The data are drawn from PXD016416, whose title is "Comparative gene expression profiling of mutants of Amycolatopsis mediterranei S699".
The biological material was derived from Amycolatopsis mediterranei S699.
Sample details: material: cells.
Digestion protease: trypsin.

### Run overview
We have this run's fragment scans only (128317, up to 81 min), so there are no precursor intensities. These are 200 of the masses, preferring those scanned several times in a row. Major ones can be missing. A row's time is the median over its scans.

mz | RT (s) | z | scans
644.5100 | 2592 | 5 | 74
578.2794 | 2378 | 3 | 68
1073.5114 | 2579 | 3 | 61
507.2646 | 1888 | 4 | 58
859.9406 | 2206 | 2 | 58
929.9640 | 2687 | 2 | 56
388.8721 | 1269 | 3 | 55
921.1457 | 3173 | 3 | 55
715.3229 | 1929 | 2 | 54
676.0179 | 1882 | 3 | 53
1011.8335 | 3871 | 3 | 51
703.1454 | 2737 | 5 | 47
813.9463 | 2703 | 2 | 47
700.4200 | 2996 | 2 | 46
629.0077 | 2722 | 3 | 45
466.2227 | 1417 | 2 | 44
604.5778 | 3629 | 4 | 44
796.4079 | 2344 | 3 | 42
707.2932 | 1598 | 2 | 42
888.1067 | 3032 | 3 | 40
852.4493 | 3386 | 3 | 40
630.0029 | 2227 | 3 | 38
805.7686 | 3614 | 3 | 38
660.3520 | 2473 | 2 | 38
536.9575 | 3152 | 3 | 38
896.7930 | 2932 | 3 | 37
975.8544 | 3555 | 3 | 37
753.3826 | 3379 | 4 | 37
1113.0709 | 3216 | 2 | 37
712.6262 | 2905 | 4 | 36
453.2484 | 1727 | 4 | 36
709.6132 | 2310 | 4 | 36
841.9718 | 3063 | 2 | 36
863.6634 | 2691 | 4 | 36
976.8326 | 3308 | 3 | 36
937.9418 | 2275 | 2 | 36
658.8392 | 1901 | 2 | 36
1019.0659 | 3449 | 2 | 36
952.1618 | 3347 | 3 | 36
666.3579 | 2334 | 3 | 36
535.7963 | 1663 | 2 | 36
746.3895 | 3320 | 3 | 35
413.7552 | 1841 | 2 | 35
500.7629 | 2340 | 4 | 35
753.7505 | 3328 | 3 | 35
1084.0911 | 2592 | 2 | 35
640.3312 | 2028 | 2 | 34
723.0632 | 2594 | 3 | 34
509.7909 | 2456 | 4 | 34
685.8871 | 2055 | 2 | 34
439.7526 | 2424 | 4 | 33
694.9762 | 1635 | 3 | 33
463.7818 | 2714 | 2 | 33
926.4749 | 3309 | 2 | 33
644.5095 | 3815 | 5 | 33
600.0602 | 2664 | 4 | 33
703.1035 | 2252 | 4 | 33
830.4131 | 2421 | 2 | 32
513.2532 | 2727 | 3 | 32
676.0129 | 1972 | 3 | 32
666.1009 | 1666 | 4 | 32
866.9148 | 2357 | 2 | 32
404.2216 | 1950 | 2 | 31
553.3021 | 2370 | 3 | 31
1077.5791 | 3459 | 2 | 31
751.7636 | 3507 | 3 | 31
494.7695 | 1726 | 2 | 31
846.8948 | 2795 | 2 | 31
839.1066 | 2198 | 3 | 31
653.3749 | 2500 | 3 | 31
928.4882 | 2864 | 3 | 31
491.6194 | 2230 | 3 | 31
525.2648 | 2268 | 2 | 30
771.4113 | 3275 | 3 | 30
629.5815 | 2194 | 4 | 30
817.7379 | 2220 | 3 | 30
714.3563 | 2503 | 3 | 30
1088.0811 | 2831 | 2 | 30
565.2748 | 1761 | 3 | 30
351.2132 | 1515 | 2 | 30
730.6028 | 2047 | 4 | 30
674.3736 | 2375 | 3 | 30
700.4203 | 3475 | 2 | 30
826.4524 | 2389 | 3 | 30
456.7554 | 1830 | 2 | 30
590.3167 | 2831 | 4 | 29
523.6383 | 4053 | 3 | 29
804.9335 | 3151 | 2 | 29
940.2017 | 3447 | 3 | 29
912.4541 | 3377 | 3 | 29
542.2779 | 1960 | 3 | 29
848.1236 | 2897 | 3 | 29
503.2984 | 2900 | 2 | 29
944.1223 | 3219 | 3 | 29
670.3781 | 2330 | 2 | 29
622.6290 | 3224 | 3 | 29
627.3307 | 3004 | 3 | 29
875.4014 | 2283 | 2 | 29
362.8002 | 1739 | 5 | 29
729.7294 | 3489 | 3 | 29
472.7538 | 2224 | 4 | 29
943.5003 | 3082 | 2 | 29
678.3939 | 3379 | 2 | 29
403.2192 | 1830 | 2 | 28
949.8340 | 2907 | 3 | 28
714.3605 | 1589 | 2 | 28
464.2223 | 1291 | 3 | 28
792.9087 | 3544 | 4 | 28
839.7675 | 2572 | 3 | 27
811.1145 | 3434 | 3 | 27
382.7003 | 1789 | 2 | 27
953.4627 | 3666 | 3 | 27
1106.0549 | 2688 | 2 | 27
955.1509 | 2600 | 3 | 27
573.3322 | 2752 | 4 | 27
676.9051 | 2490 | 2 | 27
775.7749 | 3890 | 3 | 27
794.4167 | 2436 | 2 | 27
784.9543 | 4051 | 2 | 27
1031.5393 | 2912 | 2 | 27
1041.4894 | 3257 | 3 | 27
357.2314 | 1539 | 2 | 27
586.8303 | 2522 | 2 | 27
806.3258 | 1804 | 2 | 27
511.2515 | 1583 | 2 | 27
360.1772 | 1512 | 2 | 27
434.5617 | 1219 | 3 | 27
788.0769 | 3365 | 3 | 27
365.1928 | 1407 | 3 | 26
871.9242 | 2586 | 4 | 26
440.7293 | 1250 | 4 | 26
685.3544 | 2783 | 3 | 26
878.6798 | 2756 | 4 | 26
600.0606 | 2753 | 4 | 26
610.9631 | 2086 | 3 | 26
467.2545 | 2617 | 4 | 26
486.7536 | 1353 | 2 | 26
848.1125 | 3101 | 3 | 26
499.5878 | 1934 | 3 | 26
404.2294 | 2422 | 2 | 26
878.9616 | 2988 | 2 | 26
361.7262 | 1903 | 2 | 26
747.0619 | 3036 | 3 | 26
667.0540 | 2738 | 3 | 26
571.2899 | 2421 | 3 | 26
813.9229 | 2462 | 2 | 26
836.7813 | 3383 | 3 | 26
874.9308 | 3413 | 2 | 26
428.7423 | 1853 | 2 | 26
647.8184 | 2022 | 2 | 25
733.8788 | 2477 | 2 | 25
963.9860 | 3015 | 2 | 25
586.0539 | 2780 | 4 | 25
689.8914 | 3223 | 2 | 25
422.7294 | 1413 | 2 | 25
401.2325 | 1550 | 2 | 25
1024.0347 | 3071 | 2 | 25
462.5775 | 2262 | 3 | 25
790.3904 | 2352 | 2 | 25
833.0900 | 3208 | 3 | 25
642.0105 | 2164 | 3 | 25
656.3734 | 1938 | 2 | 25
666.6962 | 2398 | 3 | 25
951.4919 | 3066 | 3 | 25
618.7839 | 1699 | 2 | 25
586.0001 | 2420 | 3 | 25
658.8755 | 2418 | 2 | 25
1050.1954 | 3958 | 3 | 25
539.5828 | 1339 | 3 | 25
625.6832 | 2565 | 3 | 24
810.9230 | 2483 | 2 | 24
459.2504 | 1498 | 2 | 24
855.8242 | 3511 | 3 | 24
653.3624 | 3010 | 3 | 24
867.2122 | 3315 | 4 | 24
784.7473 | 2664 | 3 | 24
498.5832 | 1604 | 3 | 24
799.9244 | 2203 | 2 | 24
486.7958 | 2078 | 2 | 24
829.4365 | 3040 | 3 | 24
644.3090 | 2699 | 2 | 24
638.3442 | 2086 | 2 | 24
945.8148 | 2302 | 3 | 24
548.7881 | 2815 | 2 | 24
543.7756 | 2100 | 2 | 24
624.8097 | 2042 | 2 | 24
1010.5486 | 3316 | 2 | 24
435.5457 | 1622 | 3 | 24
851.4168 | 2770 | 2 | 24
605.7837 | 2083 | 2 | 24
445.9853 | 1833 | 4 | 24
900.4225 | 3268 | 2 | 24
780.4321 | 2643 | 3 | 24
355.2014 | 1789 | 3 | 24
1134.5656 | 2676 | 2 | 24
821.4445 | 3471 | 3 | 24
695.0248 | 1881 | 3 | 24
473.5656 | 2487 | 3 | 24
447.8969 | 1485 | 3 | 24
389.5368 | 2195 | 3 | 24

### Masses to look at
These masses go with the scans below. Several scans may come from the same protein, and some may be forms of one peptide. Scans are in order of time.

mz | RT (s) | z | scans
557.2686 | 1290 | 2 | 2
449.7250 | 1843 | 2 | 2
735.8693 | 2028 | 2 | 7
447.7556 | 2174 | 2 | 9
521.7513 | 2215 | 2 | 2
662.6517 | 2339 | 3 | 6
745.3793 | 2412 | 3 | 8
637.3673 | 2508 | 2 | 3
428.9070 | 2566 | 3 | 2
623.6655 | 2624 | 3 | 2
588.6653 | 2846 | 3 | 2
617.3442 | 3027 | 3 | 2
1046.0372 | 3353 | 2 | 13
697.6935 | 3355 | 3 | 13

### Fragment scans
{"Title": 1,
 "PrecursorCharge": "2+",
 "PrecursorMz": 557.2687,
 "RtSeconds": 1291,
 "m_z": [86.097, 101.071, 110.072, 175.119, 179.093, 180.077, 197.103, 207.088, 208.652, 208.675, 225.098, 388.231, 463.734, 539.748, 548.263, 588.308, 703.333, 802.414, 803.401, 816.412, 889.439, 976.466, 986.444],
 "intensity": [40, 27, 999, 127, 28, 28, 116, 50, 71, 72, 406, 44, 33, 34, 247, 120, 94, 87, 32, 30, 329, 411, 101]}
Potential peptides: no confident match

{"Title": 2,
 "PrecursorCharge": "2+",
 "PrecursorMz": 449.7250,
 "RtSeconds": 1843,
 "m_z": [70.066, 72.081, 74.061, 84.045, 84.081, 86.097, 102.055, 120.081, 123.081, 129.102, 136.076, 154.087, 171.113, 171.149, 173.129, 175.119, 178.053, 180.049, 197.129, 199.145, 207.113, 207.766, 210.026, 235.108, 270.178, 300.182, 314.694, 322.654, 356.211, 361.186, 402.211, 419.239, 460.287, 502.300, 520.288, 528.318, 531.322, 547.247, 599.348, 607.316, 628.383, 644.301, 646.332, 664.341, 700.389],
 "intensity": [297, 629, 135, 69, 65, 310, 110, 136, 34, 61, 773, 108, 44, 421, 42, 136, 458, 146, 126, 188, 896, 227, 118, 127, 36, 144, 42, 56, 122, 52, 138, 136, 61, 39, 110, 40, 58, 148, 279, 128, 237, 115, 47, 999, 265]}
Potential peptides: {"AYGSTPFR": "99%"}
From: Terpene synthase (RAM_06720, A0A9R0U6P5)
Ions assigned: 664.34 [y6+], 207.11 [a2+], 136.08 [Imm-Y], 70.07 [Imm-P], 402.21 [y3-NH3+], 120.08 [Imm-F], 419.24 [y3+], 175.12 [y1+], 74.06 [Imm-T], 607.32 [y5+], 235.11 [b2+], 520.29 [y4+], 646.33 [y6-H2O+]

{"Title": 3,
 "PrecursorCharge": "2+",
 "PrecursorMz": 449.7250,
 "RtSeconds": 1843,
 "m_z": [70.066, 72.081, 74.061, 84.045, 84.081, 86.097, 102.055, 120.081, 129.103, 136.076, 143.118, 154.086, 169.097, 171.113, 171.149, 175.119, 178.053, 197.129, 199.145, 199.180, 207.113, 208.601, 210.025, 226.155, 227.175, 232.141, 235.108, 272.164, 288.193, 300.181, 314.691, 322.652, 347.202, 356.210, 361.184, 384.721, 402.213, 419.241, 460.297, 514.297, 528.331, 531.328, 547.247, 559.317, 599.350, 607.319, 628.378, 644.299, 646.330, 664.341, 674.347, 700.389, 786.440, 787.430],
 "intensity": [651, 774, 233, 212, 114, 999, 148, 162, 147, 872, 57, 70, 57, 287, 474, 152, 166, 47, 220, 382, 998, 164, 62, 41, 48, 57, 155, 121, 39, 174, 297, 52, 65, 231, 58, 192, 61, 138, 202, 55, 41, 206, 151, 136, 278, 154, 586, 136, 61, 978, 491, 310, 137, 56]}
Same precursor as scan 2 and at about the same time. Recurring here: scan 2's b2+, y1+, y3+, y5+ and y6+.
Potential peptides: {"AYGSTPFR": "90%"}
From: Terpene synthase (RAM_06720, A0A9R0U6P5)
Ions assigned: 207.11 [a2+], 664.34 [y6+], 136.08 [Imm-Y], 70.07 [Imm-P], 74.06 [Imm-T], 120.08 [Imm-F], 235.11 [b2+], 607.32 [y5+], 175.12 [y1+], 419.24 [y3+], 646.33 [y6-H2O+], 402.21 [y3-NH3+]

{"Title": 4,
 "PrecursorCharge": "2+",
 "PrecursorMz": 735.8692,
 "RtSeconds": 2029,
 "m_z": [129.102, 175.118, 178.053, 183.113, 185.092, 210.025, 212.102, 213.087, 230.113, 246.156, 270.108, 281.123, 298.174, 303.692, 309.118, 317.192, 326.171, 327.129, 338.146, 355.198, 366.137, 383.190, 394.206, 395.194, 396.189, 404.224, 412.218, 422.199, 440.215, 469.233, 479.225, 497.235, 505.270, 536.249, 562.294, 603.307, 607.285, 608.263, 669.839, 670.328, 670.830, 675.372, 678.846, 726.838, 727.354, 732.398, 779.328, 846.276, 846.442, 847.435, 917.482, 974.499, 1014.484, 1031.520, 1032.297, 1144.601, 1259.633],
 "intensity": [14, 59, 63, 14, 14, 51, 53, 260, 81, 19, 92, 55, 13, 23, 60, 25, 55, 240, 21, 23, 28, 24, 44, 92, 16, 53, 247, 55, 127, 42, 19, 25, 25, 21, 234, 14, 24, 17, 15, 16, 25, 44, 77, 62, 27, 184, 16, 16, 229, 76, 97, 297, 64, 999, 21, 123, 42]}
Potential peptides: {"GGPDLGGANGLGTSAAR": "99%"}
From: Terpene synthase (RAM_06720, A0A9R0U6P5)
Ions assigned: 1031.52 [y12+], 974.50 [y11+], 213.09 [int(PD)], 412.22 [a5+], 327.13 [b4+], 562.29 [y6+], 846.44 [y9+], 732.40 [y8+], 440.22 [b5+], 1144.60 [y13+], 917.48 [y10+], 270.11 [int(GPD)], 230.11 [int(SAA)], 678.85 [y15++], 1014.48 [y12-NH3+], 309.12 [b4-H2O+], 175.12 [y1+], 326.17 [int(PDL)], 422.20 [b5-H2O+], 404.22 [y4+], 212.10 [b3+], 675.37 [y7+], 1259.63 [y14+], 727.35 [prec-NH3++], 497.24 [b6+], 505.27 [y5+], 670.83 [y15-NH3++ isotope], 317.19 [y3+], 383.19 [int(GPDL)], 607.29 [b8-H2O+], 536.25 [b7-H2O+], 246.16 [y2+], 479.23 [b6-H2O+], 779.33 [b10-NH3+], 670.33 [y15-NH3++], 669.84 [y15-H2O++], 185.09 [int(PD-CO)]

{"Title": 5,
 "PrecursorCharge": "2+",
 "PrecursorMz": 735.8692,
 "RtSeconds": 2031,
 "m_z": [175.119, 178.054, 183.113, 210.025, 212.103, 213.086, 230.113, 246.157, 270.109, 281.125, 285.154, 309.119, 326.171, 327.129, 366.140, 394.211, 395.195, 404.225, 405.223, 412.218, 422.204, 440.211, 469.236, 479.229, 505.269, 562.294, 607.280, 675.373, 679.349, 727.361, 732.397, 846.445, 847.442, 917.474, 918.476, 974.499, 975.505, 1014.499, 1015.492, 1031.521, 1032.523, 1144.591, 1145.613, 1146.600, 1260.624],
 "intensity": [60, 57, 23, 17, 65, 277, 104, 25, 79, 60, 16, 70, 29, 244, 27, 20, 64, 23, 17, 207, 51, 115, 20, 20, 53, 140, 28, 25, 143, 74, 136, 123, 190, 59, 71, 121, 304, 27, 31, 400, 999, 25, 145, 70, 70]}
Same precursor as scan 4 and at about the same time. Shared peaks include that scan's y6+, y7+, y8+, y9+, y10+, y11+, y12+ and y13+.
Potential peptides: {"GGPDLGGANGLGTSAAR": "99%"}
From: Terpene synthase (RAM_06720, A0A9R0U6P5)
Ions assigned: 1031.52 [y12+], 327.13 [b4+], 412.22 [a5+], 562.29 [y6+], 732.40 [y8+], 846.45 [y9+], 974.50 [y11+], 440.21 [b5+], 230.11 [int(SAA)], 270.11 [int(GPD)], 727.36 [prec-NH3++], 309.12 [b4-H2O+], 212.10 [b3+], 175.12 [y1+], 917.47 [y10+], 505.27 [y5+], 422.20 [b5-H2O+], 326.17 [int(PDL)], 607.28 [b8-H2O+], 1014.50 [y12-NH3+], 1144.59 [y13+], 246.16 [y2+], 675.37 [y7+], 404.23 [y4+], 479.23 [b6-H2O+], 285.15 [int(NGL)]

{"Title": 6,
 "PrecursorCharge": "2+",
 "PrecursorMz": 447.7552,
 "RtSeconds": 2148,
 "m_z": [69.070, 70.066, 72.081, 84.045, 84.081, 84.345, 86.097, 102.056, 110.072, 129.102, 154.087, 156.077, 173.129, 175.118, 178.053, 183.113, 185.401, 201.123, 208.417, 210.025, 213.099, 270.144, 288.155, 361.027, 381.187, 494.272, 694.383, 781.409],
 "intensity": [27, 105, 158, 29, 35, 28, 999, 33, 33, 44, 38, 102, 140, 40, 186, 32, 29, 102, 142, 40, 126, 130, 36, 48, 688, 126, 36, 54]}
Potential peptides: {"ISSLLPAGH": "99%"}
From: Terpene synthase (RAM_06720, A0A9R0U6P5)
Ions assigned: 86.10 [Imm-L/I], 381.19 [y4+], 173.13 [a2+], 270.14 [b3-H2O+], 213.10 [y2+], 494.27 [y5+], 70.07 [Imm-P], 201.12 [b2+], 156.08 [y1+], 781.41 [y8+], 694.38 [y7+], 288.16 [b3+], 110.07 [Imm-H], 183.11 [b2-H2O+]

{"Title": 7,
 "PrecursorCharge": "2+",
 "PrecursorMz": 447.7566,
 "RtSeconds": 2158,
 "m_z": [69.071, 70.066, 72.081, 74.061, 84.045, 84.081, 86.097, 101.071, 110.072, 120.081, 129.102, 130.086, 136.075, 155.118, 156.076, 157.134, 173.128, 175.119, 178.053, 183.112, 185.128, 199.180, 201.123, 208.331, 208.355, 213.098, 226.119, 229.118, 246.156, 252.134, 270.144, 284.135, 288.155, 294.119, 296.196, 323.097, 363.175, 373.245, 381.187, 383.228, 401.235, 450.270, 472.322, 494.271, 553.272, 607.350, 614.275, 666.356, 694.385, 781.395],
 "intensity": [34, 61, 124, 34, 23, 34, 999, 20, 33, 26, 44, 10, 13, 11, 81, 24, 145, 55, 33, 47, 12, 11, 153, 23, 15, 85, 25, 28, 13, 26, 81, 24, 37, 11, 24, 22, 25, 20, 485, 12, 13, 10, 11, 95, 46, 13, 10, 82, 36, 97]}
Same precursor as scan 6 and at about the same time. The peaks in common include scan 6's b2+, b3+, y1+, y2+, y4+, y5+ and y7+.
Potential peptides: {"ISSLLPAGH": "99%"}
From: Terpene synthase (RAM_06720, A0A9R0U6P5)
Ions assigned: 86.10 [Imm-L/I], 381.19 [y4+], 201.12 [b2+], 173.13 [a2+], 494.27 [y5+], 213.10 [y2+], 156.08 [y1+], 270.14 [b3-H2O+], 70.07 [Imm-P], 183.11 [b2-H2O+], 288.16 [b3+], 694.39 [y7+], 110.07 [Imm-H], 363.18 [y4-H2O+], 226.12 [int(PAG)], 284.14 [y3+], 373.25 [a4+], 401.24 [b4+], 607.35 [y6+], 383.23 [b4-H2O+]

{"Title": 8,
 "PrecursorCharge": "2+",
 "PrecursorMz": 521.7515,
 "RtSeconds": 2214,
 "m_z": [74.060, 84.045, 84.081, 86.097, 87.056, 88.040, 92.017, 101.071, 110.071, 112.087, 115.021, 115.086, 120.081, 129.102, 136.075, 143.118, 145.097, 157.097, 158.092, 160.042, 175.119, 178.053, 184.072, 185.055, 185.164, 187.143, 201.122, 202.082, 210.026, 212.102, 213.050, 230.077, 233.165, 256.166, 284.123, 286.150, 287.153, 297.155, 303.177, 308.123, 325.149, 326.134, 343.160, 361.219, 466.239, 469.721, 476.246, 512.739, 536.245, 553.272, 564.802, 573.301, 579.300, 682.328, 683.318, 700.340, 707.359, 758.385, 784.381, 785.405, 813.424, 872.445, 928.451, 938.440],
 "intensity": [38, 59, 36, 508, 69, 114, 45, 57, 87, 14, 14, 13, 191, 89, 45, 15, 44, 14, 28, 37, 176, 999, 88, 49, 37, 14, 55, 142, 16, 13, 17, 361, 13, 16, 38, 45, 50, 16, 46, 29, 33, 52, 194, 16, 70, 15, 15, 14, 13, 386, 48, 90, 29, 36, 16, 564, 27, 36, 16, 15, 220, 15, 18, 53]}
Potential peptides: {"NDLFSYQR": "99%"}
From: Terpene synthase (RAM_06720, A0A9R0U6P5)
Ions assigned: 700.34 [y5+], 86.10 [Imm-L/I], 553.27 [y4+], 230.08 [b2+], 813.42 [y6+], 343.16 [b3+], 120.08 [Imm-F], 175.12 [y1+], 202.08 [a2+], 88.04 [Imm-D], 466.24 [y3+], 87.06 [a1+], 84.05 [Imm-Q-NH3], 101.07 [Imm-Q], 326.13 [b3-NH3+], 303.18 [y2+], 286.15 [y2-NH3+], 136.08 [Imm-Y], 682.33 [y5-H2O+], 325.15 [b3-H2O+], 158.09 [y1-NH3+], 928.45 [y7+], 213.05 [b2-NH3+], 683.32 [y5-NH3+], 112.09 [Imm-R-NH3], 536.25 [y4-NH3+]

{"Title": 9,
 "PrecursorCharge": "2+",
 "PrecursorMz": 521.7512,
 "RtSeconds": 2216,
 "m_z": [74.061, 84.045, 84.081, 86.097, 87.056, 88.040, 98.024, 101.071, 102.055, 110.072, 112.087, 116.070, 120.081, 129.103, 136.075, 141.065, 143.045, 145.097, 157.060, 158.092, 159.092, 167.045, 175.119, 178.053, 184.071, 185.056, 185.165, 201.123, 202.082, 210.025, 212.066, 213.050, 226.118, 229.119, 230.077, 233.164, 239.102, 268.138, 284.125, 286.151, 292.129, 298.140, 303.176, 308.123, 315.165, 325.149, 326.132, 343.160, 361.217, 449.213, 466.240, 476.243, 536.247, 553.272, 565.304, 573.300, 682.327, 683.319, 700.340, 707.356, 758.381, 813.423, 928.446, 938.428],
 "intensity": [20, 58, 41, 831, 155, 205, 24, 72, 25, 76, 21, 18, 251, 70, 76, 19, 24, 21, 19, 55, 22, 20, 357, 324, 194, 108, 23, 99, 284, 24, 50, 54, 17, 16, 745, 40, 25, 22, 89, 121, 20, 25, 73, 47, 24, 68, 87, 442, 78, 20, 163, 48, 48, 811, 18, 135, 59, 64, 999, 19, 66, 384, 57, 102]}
Same precursor as scan 8 and at about the same time. Recurring here: that scan's b3+, y1+, y2+, y3+, y4+, y5+, y6+ and y7+.
Potential peptides: {"NDLFSYQR": "99%"}
From: Terpene synthase (RAM_06720, A0A9R0U6P5)
Ions assigned: 700.34 [y5+], 86.10 [Imm-L/I], 553.27 [y4+], 230.08 [b2+], 343.16 [b3+], 813.42 [y6+], 175.12 [y1+], 202.08 [a2+], 120.08 [Imm-F], 88.04 [Imm-D], 466.24 [y3+], 87.06 [a1+], 286.15 [y2-NH3+], 201.12 [int(DL-CO)], 326.13 [b3-NH3+], 136.08 [Imm-Y], 303.18 [y2+], 101.07 [Imm-Q], 325.15 [b3-H2O+], 683.32 [y5-NH3+], 682.33 [y5-H2O+], 84.05 [Imm-Q-NH3], 928.45 [y7+], 158.09 [y1-NH3+], 213.05 [b2-NH3+], 212.07 [b2-H2O+], 536.25 [y4-NH3+], 315.17 [a3+], 112.09 [Imm-R-NH3], 292.13 [int(YQ)], 449.21 [y3-NH3+], 229.12 [int(DL)]

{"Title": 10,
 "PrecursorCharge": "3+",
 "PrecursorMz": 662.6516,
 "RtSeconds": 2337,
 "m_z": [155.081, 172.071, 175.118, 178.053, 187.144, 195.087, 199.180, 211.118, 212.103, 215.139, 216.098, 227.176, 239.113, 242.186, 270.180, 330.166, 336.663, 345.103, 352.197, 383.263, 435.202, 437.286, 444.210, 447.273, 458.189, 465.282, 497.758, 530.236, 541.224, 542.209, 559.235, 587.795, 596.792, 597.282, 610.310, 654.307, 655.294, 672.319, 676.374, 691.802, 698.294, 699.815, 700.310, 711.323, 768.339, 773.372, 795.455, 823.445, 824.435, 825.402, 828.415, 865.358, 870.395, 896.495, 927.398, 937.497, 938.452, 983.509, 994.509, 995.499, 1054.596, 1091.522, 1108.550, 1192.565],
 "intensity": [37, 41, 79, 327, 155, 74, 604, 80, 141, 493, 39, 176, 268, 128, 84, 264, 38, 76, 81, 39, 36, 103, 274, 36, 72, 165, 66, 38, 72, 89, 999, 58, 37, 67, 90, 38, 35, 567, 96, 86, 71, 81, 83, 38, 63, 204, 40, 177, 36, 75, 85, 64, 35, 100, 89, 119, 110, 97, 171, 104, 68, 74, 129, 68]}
Potential peptides: no reliable match

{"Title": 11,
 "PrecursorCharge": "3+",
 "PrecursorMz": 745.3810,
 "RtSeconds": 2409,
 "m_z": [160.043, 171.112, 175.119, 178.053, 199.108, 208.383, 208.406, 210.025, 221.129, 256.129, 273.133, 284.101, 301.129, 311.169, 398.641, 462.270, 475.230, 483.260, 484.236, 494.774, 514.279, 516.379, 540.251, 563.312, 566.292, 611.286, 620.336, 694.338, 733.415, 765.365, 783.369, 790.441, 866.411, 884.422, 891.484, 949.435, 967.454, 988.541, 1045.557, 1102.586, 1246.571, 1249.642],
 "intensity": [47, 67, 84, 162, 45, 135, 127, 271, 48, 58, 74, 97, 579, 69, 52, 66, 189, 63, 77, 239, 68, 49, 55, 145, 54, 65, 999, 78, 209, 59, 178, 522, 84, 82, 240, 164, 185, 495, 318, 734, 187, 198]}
Potential peptides: {"YHPAAATATTFGGPTGIGTSSLR": "99%"}
From: Terpene synthase (RAM_06720, A0A9R0U6P5)
Ions assigned: 620.34 [y6+], 1102.59 [y12+], 301.13 [b2+], 790.44 [y8+], 988.54 [y10+], 1045.56 [y11+], 891.48 [y9+], 494.77 [y10++], 733.42 [y7+], 1249.64 [y13+], 1246.57 [b13+], 967.45 [b10-H2O+], 783.37 [b8+], 563.31 [y5+], 866.41 [b9-H2O+], 175.12 [y1+], 884.42 [b9+], 694.34 [b7-H2O+], 484.24 [b10-H2O++], 273.13 [a2+], 311.17 [int(PAAA)], 514.28 [y11-H2O++], 171.11 [int(GI)], 462.27 [y4+], 611.29 [b6+], 765.37 [b8-H2O+], 256.13 [int(GPT)], 540.25 [b5+], 199.11 [int(PT)]

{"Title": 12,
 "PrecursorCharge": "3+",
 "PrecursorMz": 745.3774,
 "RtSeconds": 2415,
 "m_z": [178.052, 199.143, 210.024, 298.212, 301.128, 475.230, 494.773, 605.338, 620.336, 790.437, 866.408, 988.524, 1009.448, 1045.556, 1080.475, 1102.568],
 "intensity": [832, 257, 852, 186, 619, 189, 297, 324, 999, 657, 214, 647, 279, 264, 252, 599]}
The same precursor as scan 11 and at about the same time. Shared peaks include scan 11's b2+, y6+, y8+, y10+, y10++, y11+ and y12+.
Potential peptides: {"YHPAAATATTFGGPTGIGTSSLR": "90%"}
From: Terpene synthase (RAM_06720, A0A9R0U6P5)
Ions assigned: 620.34 [y6+], 790.44 [y8+], 988.52 [y10+], 301.13 [b2+], 1102.57 [y12+], 494.77 [y10++], 1045.56 [y11+], 866.41 [b9-H2O+]

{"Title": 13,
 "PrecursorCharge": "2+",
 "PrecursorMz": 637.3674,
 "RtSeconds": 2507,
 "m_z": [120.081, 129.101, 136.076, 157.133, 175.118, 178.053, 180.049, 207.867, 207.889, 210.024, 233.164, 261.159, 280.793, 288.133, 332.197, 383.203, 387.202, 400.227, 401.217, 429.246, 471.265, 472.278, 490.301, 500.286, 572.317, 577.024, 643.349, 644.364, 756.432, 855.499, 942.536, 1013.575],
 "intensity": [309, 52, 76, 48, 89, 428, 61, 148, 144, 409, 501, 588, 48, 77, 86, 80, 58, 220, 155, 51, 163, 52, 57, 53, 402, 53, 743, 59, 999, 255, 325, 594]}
Potential peptides: {"IFASVLATAPQR": "99%"}
From: Terpene synthase (RAM_06720, A0A9R0U6P5)
Ions assigned: 756.43 [y7+], 643.35 [y6+], 1013.58 [y10+], 261.16 [b2+], 233.16 [a2+], 572.32 [y5+], 942.54 [y9+], 120.08 [Imm-F], 855.50 [y8+], 400.23 [y3+], 471.27 [y4+], 401.22 [b4-H2O+], 175.12 [y1+], 332.20 [b3+], 383.20 [y3-NH3+], 500.29 [b5-H2O+]

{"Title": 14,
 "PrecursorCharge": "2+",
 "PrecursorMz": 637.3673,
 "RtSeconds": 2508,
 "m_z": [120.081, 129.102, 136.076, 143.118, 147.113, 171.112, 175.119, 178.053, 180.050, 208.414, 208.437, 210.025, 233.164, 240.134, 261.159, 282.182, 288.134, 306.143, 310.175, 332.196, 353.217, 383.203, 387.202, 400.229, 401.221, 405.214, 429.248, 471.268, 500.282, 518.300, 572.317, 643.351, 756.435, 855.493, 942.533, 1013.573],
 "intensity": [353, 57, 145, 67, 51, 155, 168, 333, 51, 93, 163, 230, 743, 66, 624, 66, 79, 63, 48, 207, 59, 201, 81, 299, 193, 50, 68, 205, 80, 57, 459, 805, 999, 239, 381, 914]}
Same precursor as scan 13 and at about the same time. Recurring here: that scan's y3+, y4+, y5+, y6+, y7+, y8+, y9+ and y10+.
Potential peptides: {"IFASVLATAPQR": "99%"}
From: Terpene synthase (RAM_06720, A0A9R0U6P5)
Ions assigned: 756.44 [y7+], 1013.57 [y10+], 643.35 [y6+], 233.16 [a2+], 261.16 [b2+], 572.32 [y5+], 942.53 [y9+], 120.08 [Imm-F], 400.23 [y3+], 855.49 [y8+], 332.20 [b3+], 471.27 [y4+], 383.20 [y3-NH3+], 401.22 [b4-H2O+], 175.12 [y1+], 500.28 [b5-H2O+], 288.13 [int(FAS-H2O)], 306.14 [int(FAS)], 518.30 [b5+], 405.21 [int(FASV)]

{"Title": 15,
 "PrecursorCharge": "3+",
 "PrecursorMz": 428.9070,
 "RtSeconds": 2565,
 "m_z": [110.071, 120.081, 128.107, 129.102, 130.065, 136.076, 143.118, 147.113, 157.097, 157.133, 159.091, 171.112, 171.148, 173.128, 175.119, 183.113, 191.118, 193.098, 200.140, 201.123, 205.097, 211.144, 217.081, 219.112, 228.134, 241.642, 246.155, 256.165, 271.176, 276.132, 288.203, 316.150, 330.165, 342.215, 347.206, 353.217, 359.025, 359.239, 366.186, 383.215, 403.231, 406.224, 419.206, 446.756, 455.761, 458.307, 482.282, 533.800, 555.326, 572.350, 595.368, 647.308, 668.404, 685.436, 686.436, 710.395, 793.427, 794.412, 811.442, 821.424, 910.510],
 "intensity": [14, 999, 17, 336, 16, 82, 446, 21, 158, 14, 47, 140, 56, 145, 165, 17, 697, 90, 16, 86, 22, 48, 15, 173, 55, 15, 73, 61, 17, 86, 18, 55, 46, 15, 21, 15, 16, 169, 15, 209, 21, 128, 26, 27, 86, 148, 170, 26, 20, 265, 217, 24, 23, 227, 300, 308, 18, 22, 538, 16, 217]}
Potential peptides: {"AFGVVTDLVHAR": "99%"}
From: Terpene synthase (RAM_06720, A0A9R0U6P5)
Ions assigned: 120.08 [Imm-F], 191.12 [a2+], 811.44 [y7+], 129.10 [int(GV-CO)], 710.40 [y6+], 910.51 [y8+], 595.37 [y5+], 383.22 [y3+], 219.11 [b2+], 482.28 [y4+], 175.12 [y1+], 157.10 [int(GV)], 173.13 [int(VT-CO)], 406.22 [y7++], 276.13 [b3+], 455.76 [y8++], 201.12 [int(VT)], 246.16 [y2+], 256.17 [int(GVV)], 316.15 [int(VTD)], 330.17 [int(TDL)], 446.76 [y8-H2O++], 533.80 [y10++], 205.10 [int(FG)], 794.41 [y7-NH3+], 403.23 [int(FGVV)], 793.43 [y7-H2O+], 183.11 [int(VT-H2O)], 217.08 [int(TD)], 366.19 [y3-NH3+], 241.64 [y4++], 110.07 [Imm-H]
Probably mixed in: GILNVALR (2+, m/z 428.28): 171.11 [b2+], 288.20 [y2+], 359.24 [y3+], 458.31 [y4+], 572.35 [y5+], 685.44 [y6+]

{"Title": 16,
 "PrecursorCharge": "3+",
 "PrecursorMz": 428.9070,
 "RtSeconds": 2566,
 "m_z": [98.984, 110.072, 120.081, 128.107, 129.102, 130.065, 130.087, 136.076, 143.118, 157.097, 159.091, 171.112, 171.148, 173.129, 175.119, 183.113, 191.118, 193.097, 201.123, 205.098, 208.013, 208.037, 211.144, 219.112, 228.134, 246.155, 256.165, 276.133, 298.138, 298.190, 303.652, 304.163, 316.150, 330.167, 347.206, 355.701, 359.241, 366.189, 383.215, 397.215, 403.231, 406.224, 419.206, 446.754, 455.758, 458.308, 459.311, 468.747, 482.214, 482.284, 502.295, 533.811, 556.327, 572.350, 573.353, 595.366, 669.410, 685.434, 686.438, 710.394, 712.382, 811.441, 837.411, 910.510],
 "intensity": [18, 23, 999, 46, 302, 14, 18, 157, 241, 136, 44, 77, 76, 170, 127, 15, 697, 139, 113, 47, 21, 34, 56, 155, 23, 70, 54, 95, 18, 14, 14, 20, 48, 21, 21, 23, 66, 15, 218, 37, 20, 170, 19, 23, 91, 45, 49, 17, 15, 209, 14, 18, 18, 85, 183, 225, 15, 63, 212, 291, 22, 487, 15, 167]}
The same precursor as scan 15 and at about the same time. Recurring here: that scan's y3+, y4+, y5+, y6+, y7+, y7++, y8+ and y8++.
Potential peptides: {"AFGVVTDLVHAR": "99%"}
From: Terpene synthase (RAM_06720, A0A9R0U6P5)
Ions assigned: 120.08 [Imm-F], 191.12 [a2+], 811.44 [y7+], 129.10 [int(GV-CO)], 710.39 [y6+], 595.37 [y5+], 383.22 [y3+], 482.28 [y4+], 173.13 [int(VT-CO)], 406.22 [y7++], 910.51 [y8+], 219.11 [b2+], 157.10 [int(GV)], 175.12 [y1+], 201.12 [int(VT)], 276.13 [b3+], 455.76 [y8++], 246.16 [y2+], 256.17 [int(GVV)], 316.15 [int(VTD)], 205.10 [int(FG)], 397.22 [y7-H2O++], 355.70 [y6++], 446.75 [y8-H2O++], 110.07 [Imm-H], 330.17 [int(TDL)], 403.23 [int(FGVV)], 304.16 [int(FGV)], 298.14 [int(VTD-H2O)], 366.19 [y3-NH3+], 183.11 [int(VT-H2O)], 298.19 [y5++]
Probably mixed in: GILNVALR (2+, m/z 428.28): 171.11 [b2+], 359.24 [y3+], 458.31 [y4+], 572.35 [y5+], 685.43 [y6+]

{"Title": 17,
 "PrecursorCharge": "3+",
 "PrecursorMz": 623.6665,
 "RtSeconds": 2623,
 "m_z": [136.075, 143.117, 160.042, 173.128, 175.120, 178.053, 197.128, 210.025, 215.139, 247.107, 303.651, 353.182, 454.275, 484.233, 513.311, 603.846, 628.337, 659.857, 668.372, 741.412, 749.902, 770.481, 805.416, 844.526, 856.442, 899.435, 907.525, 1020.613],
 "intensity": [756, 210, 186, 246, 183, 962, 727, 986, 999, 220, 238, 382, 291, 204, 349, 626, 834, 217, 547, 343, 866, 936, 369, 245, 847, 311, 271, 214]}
Potential peptides: {"EIQYEGELHNAVLVVR": "90%"}
From: Terpene synthase (RAM_06720, A0A9R0U6P5)
Ions assigned: 215.14 [a2+], 770.48 [y7+], 749.90 [y13++], 136.08 [Imm-Y], 603.85 [y11++], 668.37 [y12++], 353.18 [b3-H2O+], 805.42 [y14-NH3++], 454.28 [y8++], 659.86 [y12-NH3++], 1020.61 [y9+], 175.12 [y1+]

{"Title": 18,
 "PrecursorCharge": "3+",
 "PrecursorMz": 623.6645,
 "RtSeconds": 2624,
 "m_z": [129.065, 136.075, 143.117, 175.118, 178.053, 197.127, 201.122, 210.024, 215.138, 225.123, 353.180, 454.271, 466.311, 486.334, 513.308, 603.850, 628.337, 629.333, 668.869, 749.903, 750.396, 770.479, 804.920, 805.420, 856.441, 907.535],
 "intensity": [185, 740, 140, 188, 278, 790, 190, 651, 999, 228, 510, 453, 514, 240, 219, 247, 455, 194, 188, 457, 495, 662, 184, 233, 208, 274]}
Same precursor as scan 17 and at about the same time. Recurring here: that scan's y1+, y7+, y8++, y11++ and y13++.
Potential peptides: {"EIQYEGELHNAVLVVR": "90%"}
From: Terpene synthase (RAM_06720, A0A9R0U6P5)
Ions assigned: 215.14 [a2+], 136.08 [Imm-Y], 770.48 [y7+], 353.18 [b3-H2O+], 749.90 [y13++], 454.27 [y8++], 907.54 [y8+], 603.85 [y11++], 486.33 [y4+], 805.42 [y14-NH3++], 225.12 [b2-H2O+], 175.12 [y1+], 804.92 [y14-H2O++]

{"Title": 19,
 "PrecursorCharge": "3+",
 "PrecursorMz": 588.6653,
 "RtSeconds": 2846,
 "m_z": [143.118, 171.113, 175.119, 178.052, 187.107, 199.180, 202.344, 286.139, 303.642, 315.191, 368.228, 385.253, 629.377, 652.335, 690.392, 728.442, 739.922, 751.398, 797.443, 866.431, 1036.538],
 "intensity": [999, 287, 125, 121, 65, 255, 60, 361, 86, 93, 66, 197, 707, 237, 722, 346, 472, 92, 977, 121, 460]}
Potential peptides: {"AVDVPRPSVDVPFPLR": "90%"}
From: Terpene synthase (RAM_06720, A0A9R0U6P5)
Ions assigned: 143.12 [a2+], 797.44 [y14++], 690.39 [y12++], 629.38 [y5+], 739.92 [y13++], 1036.54 [b10+], 286.14 [b3+], 728.44 [y6+], 171.11 [b2+], 652.34 [int(PRPSVD)], 385.25 [y3+], 175.12 [y1+], 315.19 [y5++], 368.23 [y3-NH3+], 187.11 [int(SV)]

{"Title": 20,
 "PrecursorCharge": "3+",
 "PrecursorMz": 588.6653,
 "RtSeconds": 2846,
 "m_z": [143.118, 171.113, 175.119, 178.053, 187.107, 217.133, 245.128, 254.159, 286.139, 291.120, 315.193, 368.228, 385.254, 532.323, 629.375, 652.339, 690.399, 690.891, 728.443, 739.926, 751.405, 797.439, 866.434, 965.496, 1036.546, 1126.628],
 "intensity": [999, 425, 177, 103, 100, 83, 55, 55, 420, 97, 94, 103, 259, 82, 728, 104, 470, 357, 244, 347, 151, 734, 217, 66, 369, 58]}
The same precursor as scan 19 and at about the same time. Shared peaks include scan 19's y1+, y3+, y5+, y5++, y6+, y12++, y13++ and y14++.
Potential peptides: {"AVDVPRPSVDVPFPLR": "99%"}
From: Terpene synthase (RAM_06720, A0A9R0U6P5)
Ions assigned: 143.12 [a2+], 797.44 [y14++], 629.38 [y5+], 690.40 [y12++], 171.11 [b2+], 286.14 [b3+], 1036.55 [b10+], 739.93 [y13++], 385.25 [y3+], 728.44 [y6+], 175.12 [y1+], 652.34 [int(PRPSVD)], 368.23 [y3-NH3+], 187.11 [int(SV)], 315.19 [y5++], 217.13 [int(PF-CO)], 532.32 [y4+], 1126.63 [y10+], 254.16 [int(PR)], 245.13 [int(PF)]

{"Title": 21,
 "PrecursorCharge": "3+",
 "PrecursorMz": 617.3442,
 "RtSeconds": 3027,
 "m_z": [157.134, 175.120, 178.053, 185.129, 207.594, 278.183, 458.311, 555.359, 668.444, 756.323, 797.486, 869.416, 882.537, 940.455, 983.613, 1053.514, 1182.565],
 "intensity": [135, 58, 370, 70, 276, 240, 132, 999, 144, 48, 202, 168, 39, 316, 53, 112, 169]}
Potential peptides: {"LAEFEHAAAIELPALVR": "99%"}
From: Terpene synthase (RAM_06720, A0A9R0U6P5)
Ions assigned: 555.36 [y5+], 940.46 [b9+], 278.18 [y5++], 797.49 [y7+], 1182.57 [b11+], 869.42 [b8+], 668.44 [y6+], 157.13 [a2+], 458.31 [y4+], 185.13 [b2+], 175.12 [y1+]

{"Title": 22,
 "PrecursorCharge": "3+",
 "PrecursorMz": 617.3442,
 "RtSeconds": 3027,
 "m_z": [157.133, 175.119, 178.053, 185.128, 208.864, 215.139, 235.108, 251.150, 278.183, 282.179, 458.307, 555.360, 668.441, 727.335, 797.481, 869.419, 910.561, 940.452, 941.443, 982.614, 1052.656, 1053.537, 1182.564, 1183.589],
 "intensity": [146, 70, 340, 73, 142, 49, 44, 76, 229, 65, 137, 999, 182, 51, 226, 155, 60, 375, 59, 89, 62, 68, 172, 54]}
The same precursor as scan 21 and at about the same time. The peaks in common include scan 21's b9+, b11+, y1+, y4+, y5+, y5++, y6+ and y7+.
Potential peptides: {"LAEFEHAAAIELPALVR": "99%"}
From: Terpene synthase (RAM_06720, A0A9R0U6P5)
Ions assigned: 555.36 [y5+], 940.45 [b9+], 278.18 [y5++], 797.48 [y7+], 668.44 [y6+], 1182.56 [b11+], 869.42 [b8+], 157.13 [a2+], 458.31 [y4+], 185.13 [b2+], 175.12 [y1+], 1053.54 [b10+], 282.18 [int(LPA)], 1052.66 [y10+], 910.56 [y8+], 727.34 [b6+]

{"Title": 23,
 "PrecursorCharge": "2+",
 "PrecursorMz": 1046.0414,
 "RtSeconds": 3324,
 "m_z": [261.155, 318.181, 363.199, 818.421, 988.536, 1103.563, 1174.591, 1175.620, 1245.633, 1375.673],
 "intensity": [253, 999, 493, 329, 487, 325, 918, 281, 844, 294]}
Potential peptides: {"FLGLGTQEAADAVNDLITSR": "90%"}
From: Terpene synthase (RAM_06720, A0A9R0U6P5)
Ions assigned: 318.18 [b3+], 1174.59 [b12+], 1245.63 [y12+], 363.20 [y3+], 988.54 [y9+], 818.42 [y7+], 1103.56 [y10+], 261.16 [b2+]

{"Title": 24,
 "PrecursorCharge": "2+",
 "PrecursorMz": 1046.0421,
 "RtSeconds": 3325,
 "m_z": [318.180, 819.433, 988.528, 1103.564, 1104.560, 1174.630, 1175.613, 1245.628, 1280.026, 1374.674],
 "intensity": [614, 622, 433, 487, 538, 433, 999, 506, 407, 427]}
The same precursor as scan 23 and at about the same time. Recurring here: that scan's b3+, y10+ and y12+.
Potential peptides: {"FLGLGTQEAADAVNDLITSR": "60%", "other": "40%"}
From: Terpene synthase (RAM_06720, A0A9R0U6P5), if the peptide is right
Ions assigned: 318.18 [b3+], 1104.56 [y10+ isotope], 1245.63 [y12+], 1103.56 [y10+], 988.53 [b10+], 1374.67 [y13+]

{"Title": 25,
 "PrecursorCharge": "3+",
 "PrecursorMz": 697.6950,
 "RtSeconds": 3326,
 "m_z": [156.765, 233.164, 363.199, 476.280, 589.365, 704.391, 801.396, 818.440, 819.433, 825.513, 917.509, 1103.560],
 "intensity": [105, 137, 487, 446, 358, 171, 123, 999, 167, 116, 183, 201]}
Potential peptides: {"FLGLGTQEAADAVNDLITSR": "90%"}
From: Terpene synthase (RAM_06720, A0A9R0U6P5)
Ions assigned: 818.44 [y7+], 363.20 [y3+], 476.28 [y4+], 589.37 [y5+], 1103.56 [y10+], 917.51 [y8+], 704.39 [y6+], 233.16 [a2+], 801.40 [y7-NH3+]

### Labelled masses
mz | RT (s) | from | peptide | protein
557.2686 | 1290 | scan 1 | unassigned | -
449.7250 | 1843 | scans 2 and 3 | AYGSTPFR | Terpene synthase (A0A9R0U6P5)
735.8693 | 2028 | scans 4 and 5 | GGPDLGGANGLGTSAAR | Terpene synthase (A0A9R0U6P5)
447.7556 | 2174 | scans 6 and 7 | ISSLLPAGH | Terpene synthase (A0A9R0U6P5)
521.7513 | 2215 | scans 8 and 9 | NDLFSYQR | Terpene synthase (A0A9R0U6P5)
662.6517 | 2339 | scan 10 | unassigned | -
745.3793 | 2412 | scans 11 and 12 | YHPAAATATTFGGPTGIGTSSLR | Terpene synthase (A0A9R0U6P5)
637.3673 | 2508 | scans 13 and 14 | IFASVLATAPQR | Terpene synthase (A0A9R0U6P5)
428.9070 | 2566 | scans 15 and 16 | AFGVVTDLVHAR | Terpene synthase (A0A9R0U6P5)
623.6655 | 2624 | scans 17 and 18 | EIQYEGELHNAVLVVR | Terpene synthase (A0A9R0U6P5)
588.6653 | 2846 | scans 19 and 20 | AVDVPRPSVDVPFPLR | Terpene synthase (A0A9R0U6P5)
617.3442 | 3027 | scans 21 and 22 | LAEFEHAAAIELPALVR | Terpene synthase (A0A9R0U6P5)
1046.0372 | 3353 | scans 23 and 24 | FLGLGTQEAADAVNDLITSR | Terpene synthase (A0A9R0U6P5)
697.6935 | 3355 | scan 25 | FLGLGTQEAADAVNDLITSR | Terpene synthase (A0A9R0U6P5)

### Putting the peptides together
- Scans 2, 3, 4, 5, 6, 7, 8, 9, 11, 12, 13, 14, 15, 16, 17, 18, 19, 20, 21, 22, 23 and 25: 11 peptides of Terpene synthase (RAM_06720, A0A9R0U6P5). These scans cover residues 233-240, 258-277, 340-368, 371-394, 612-627, 637-665 and 708-739 of its 739 residues. Scan 24 may belong here too.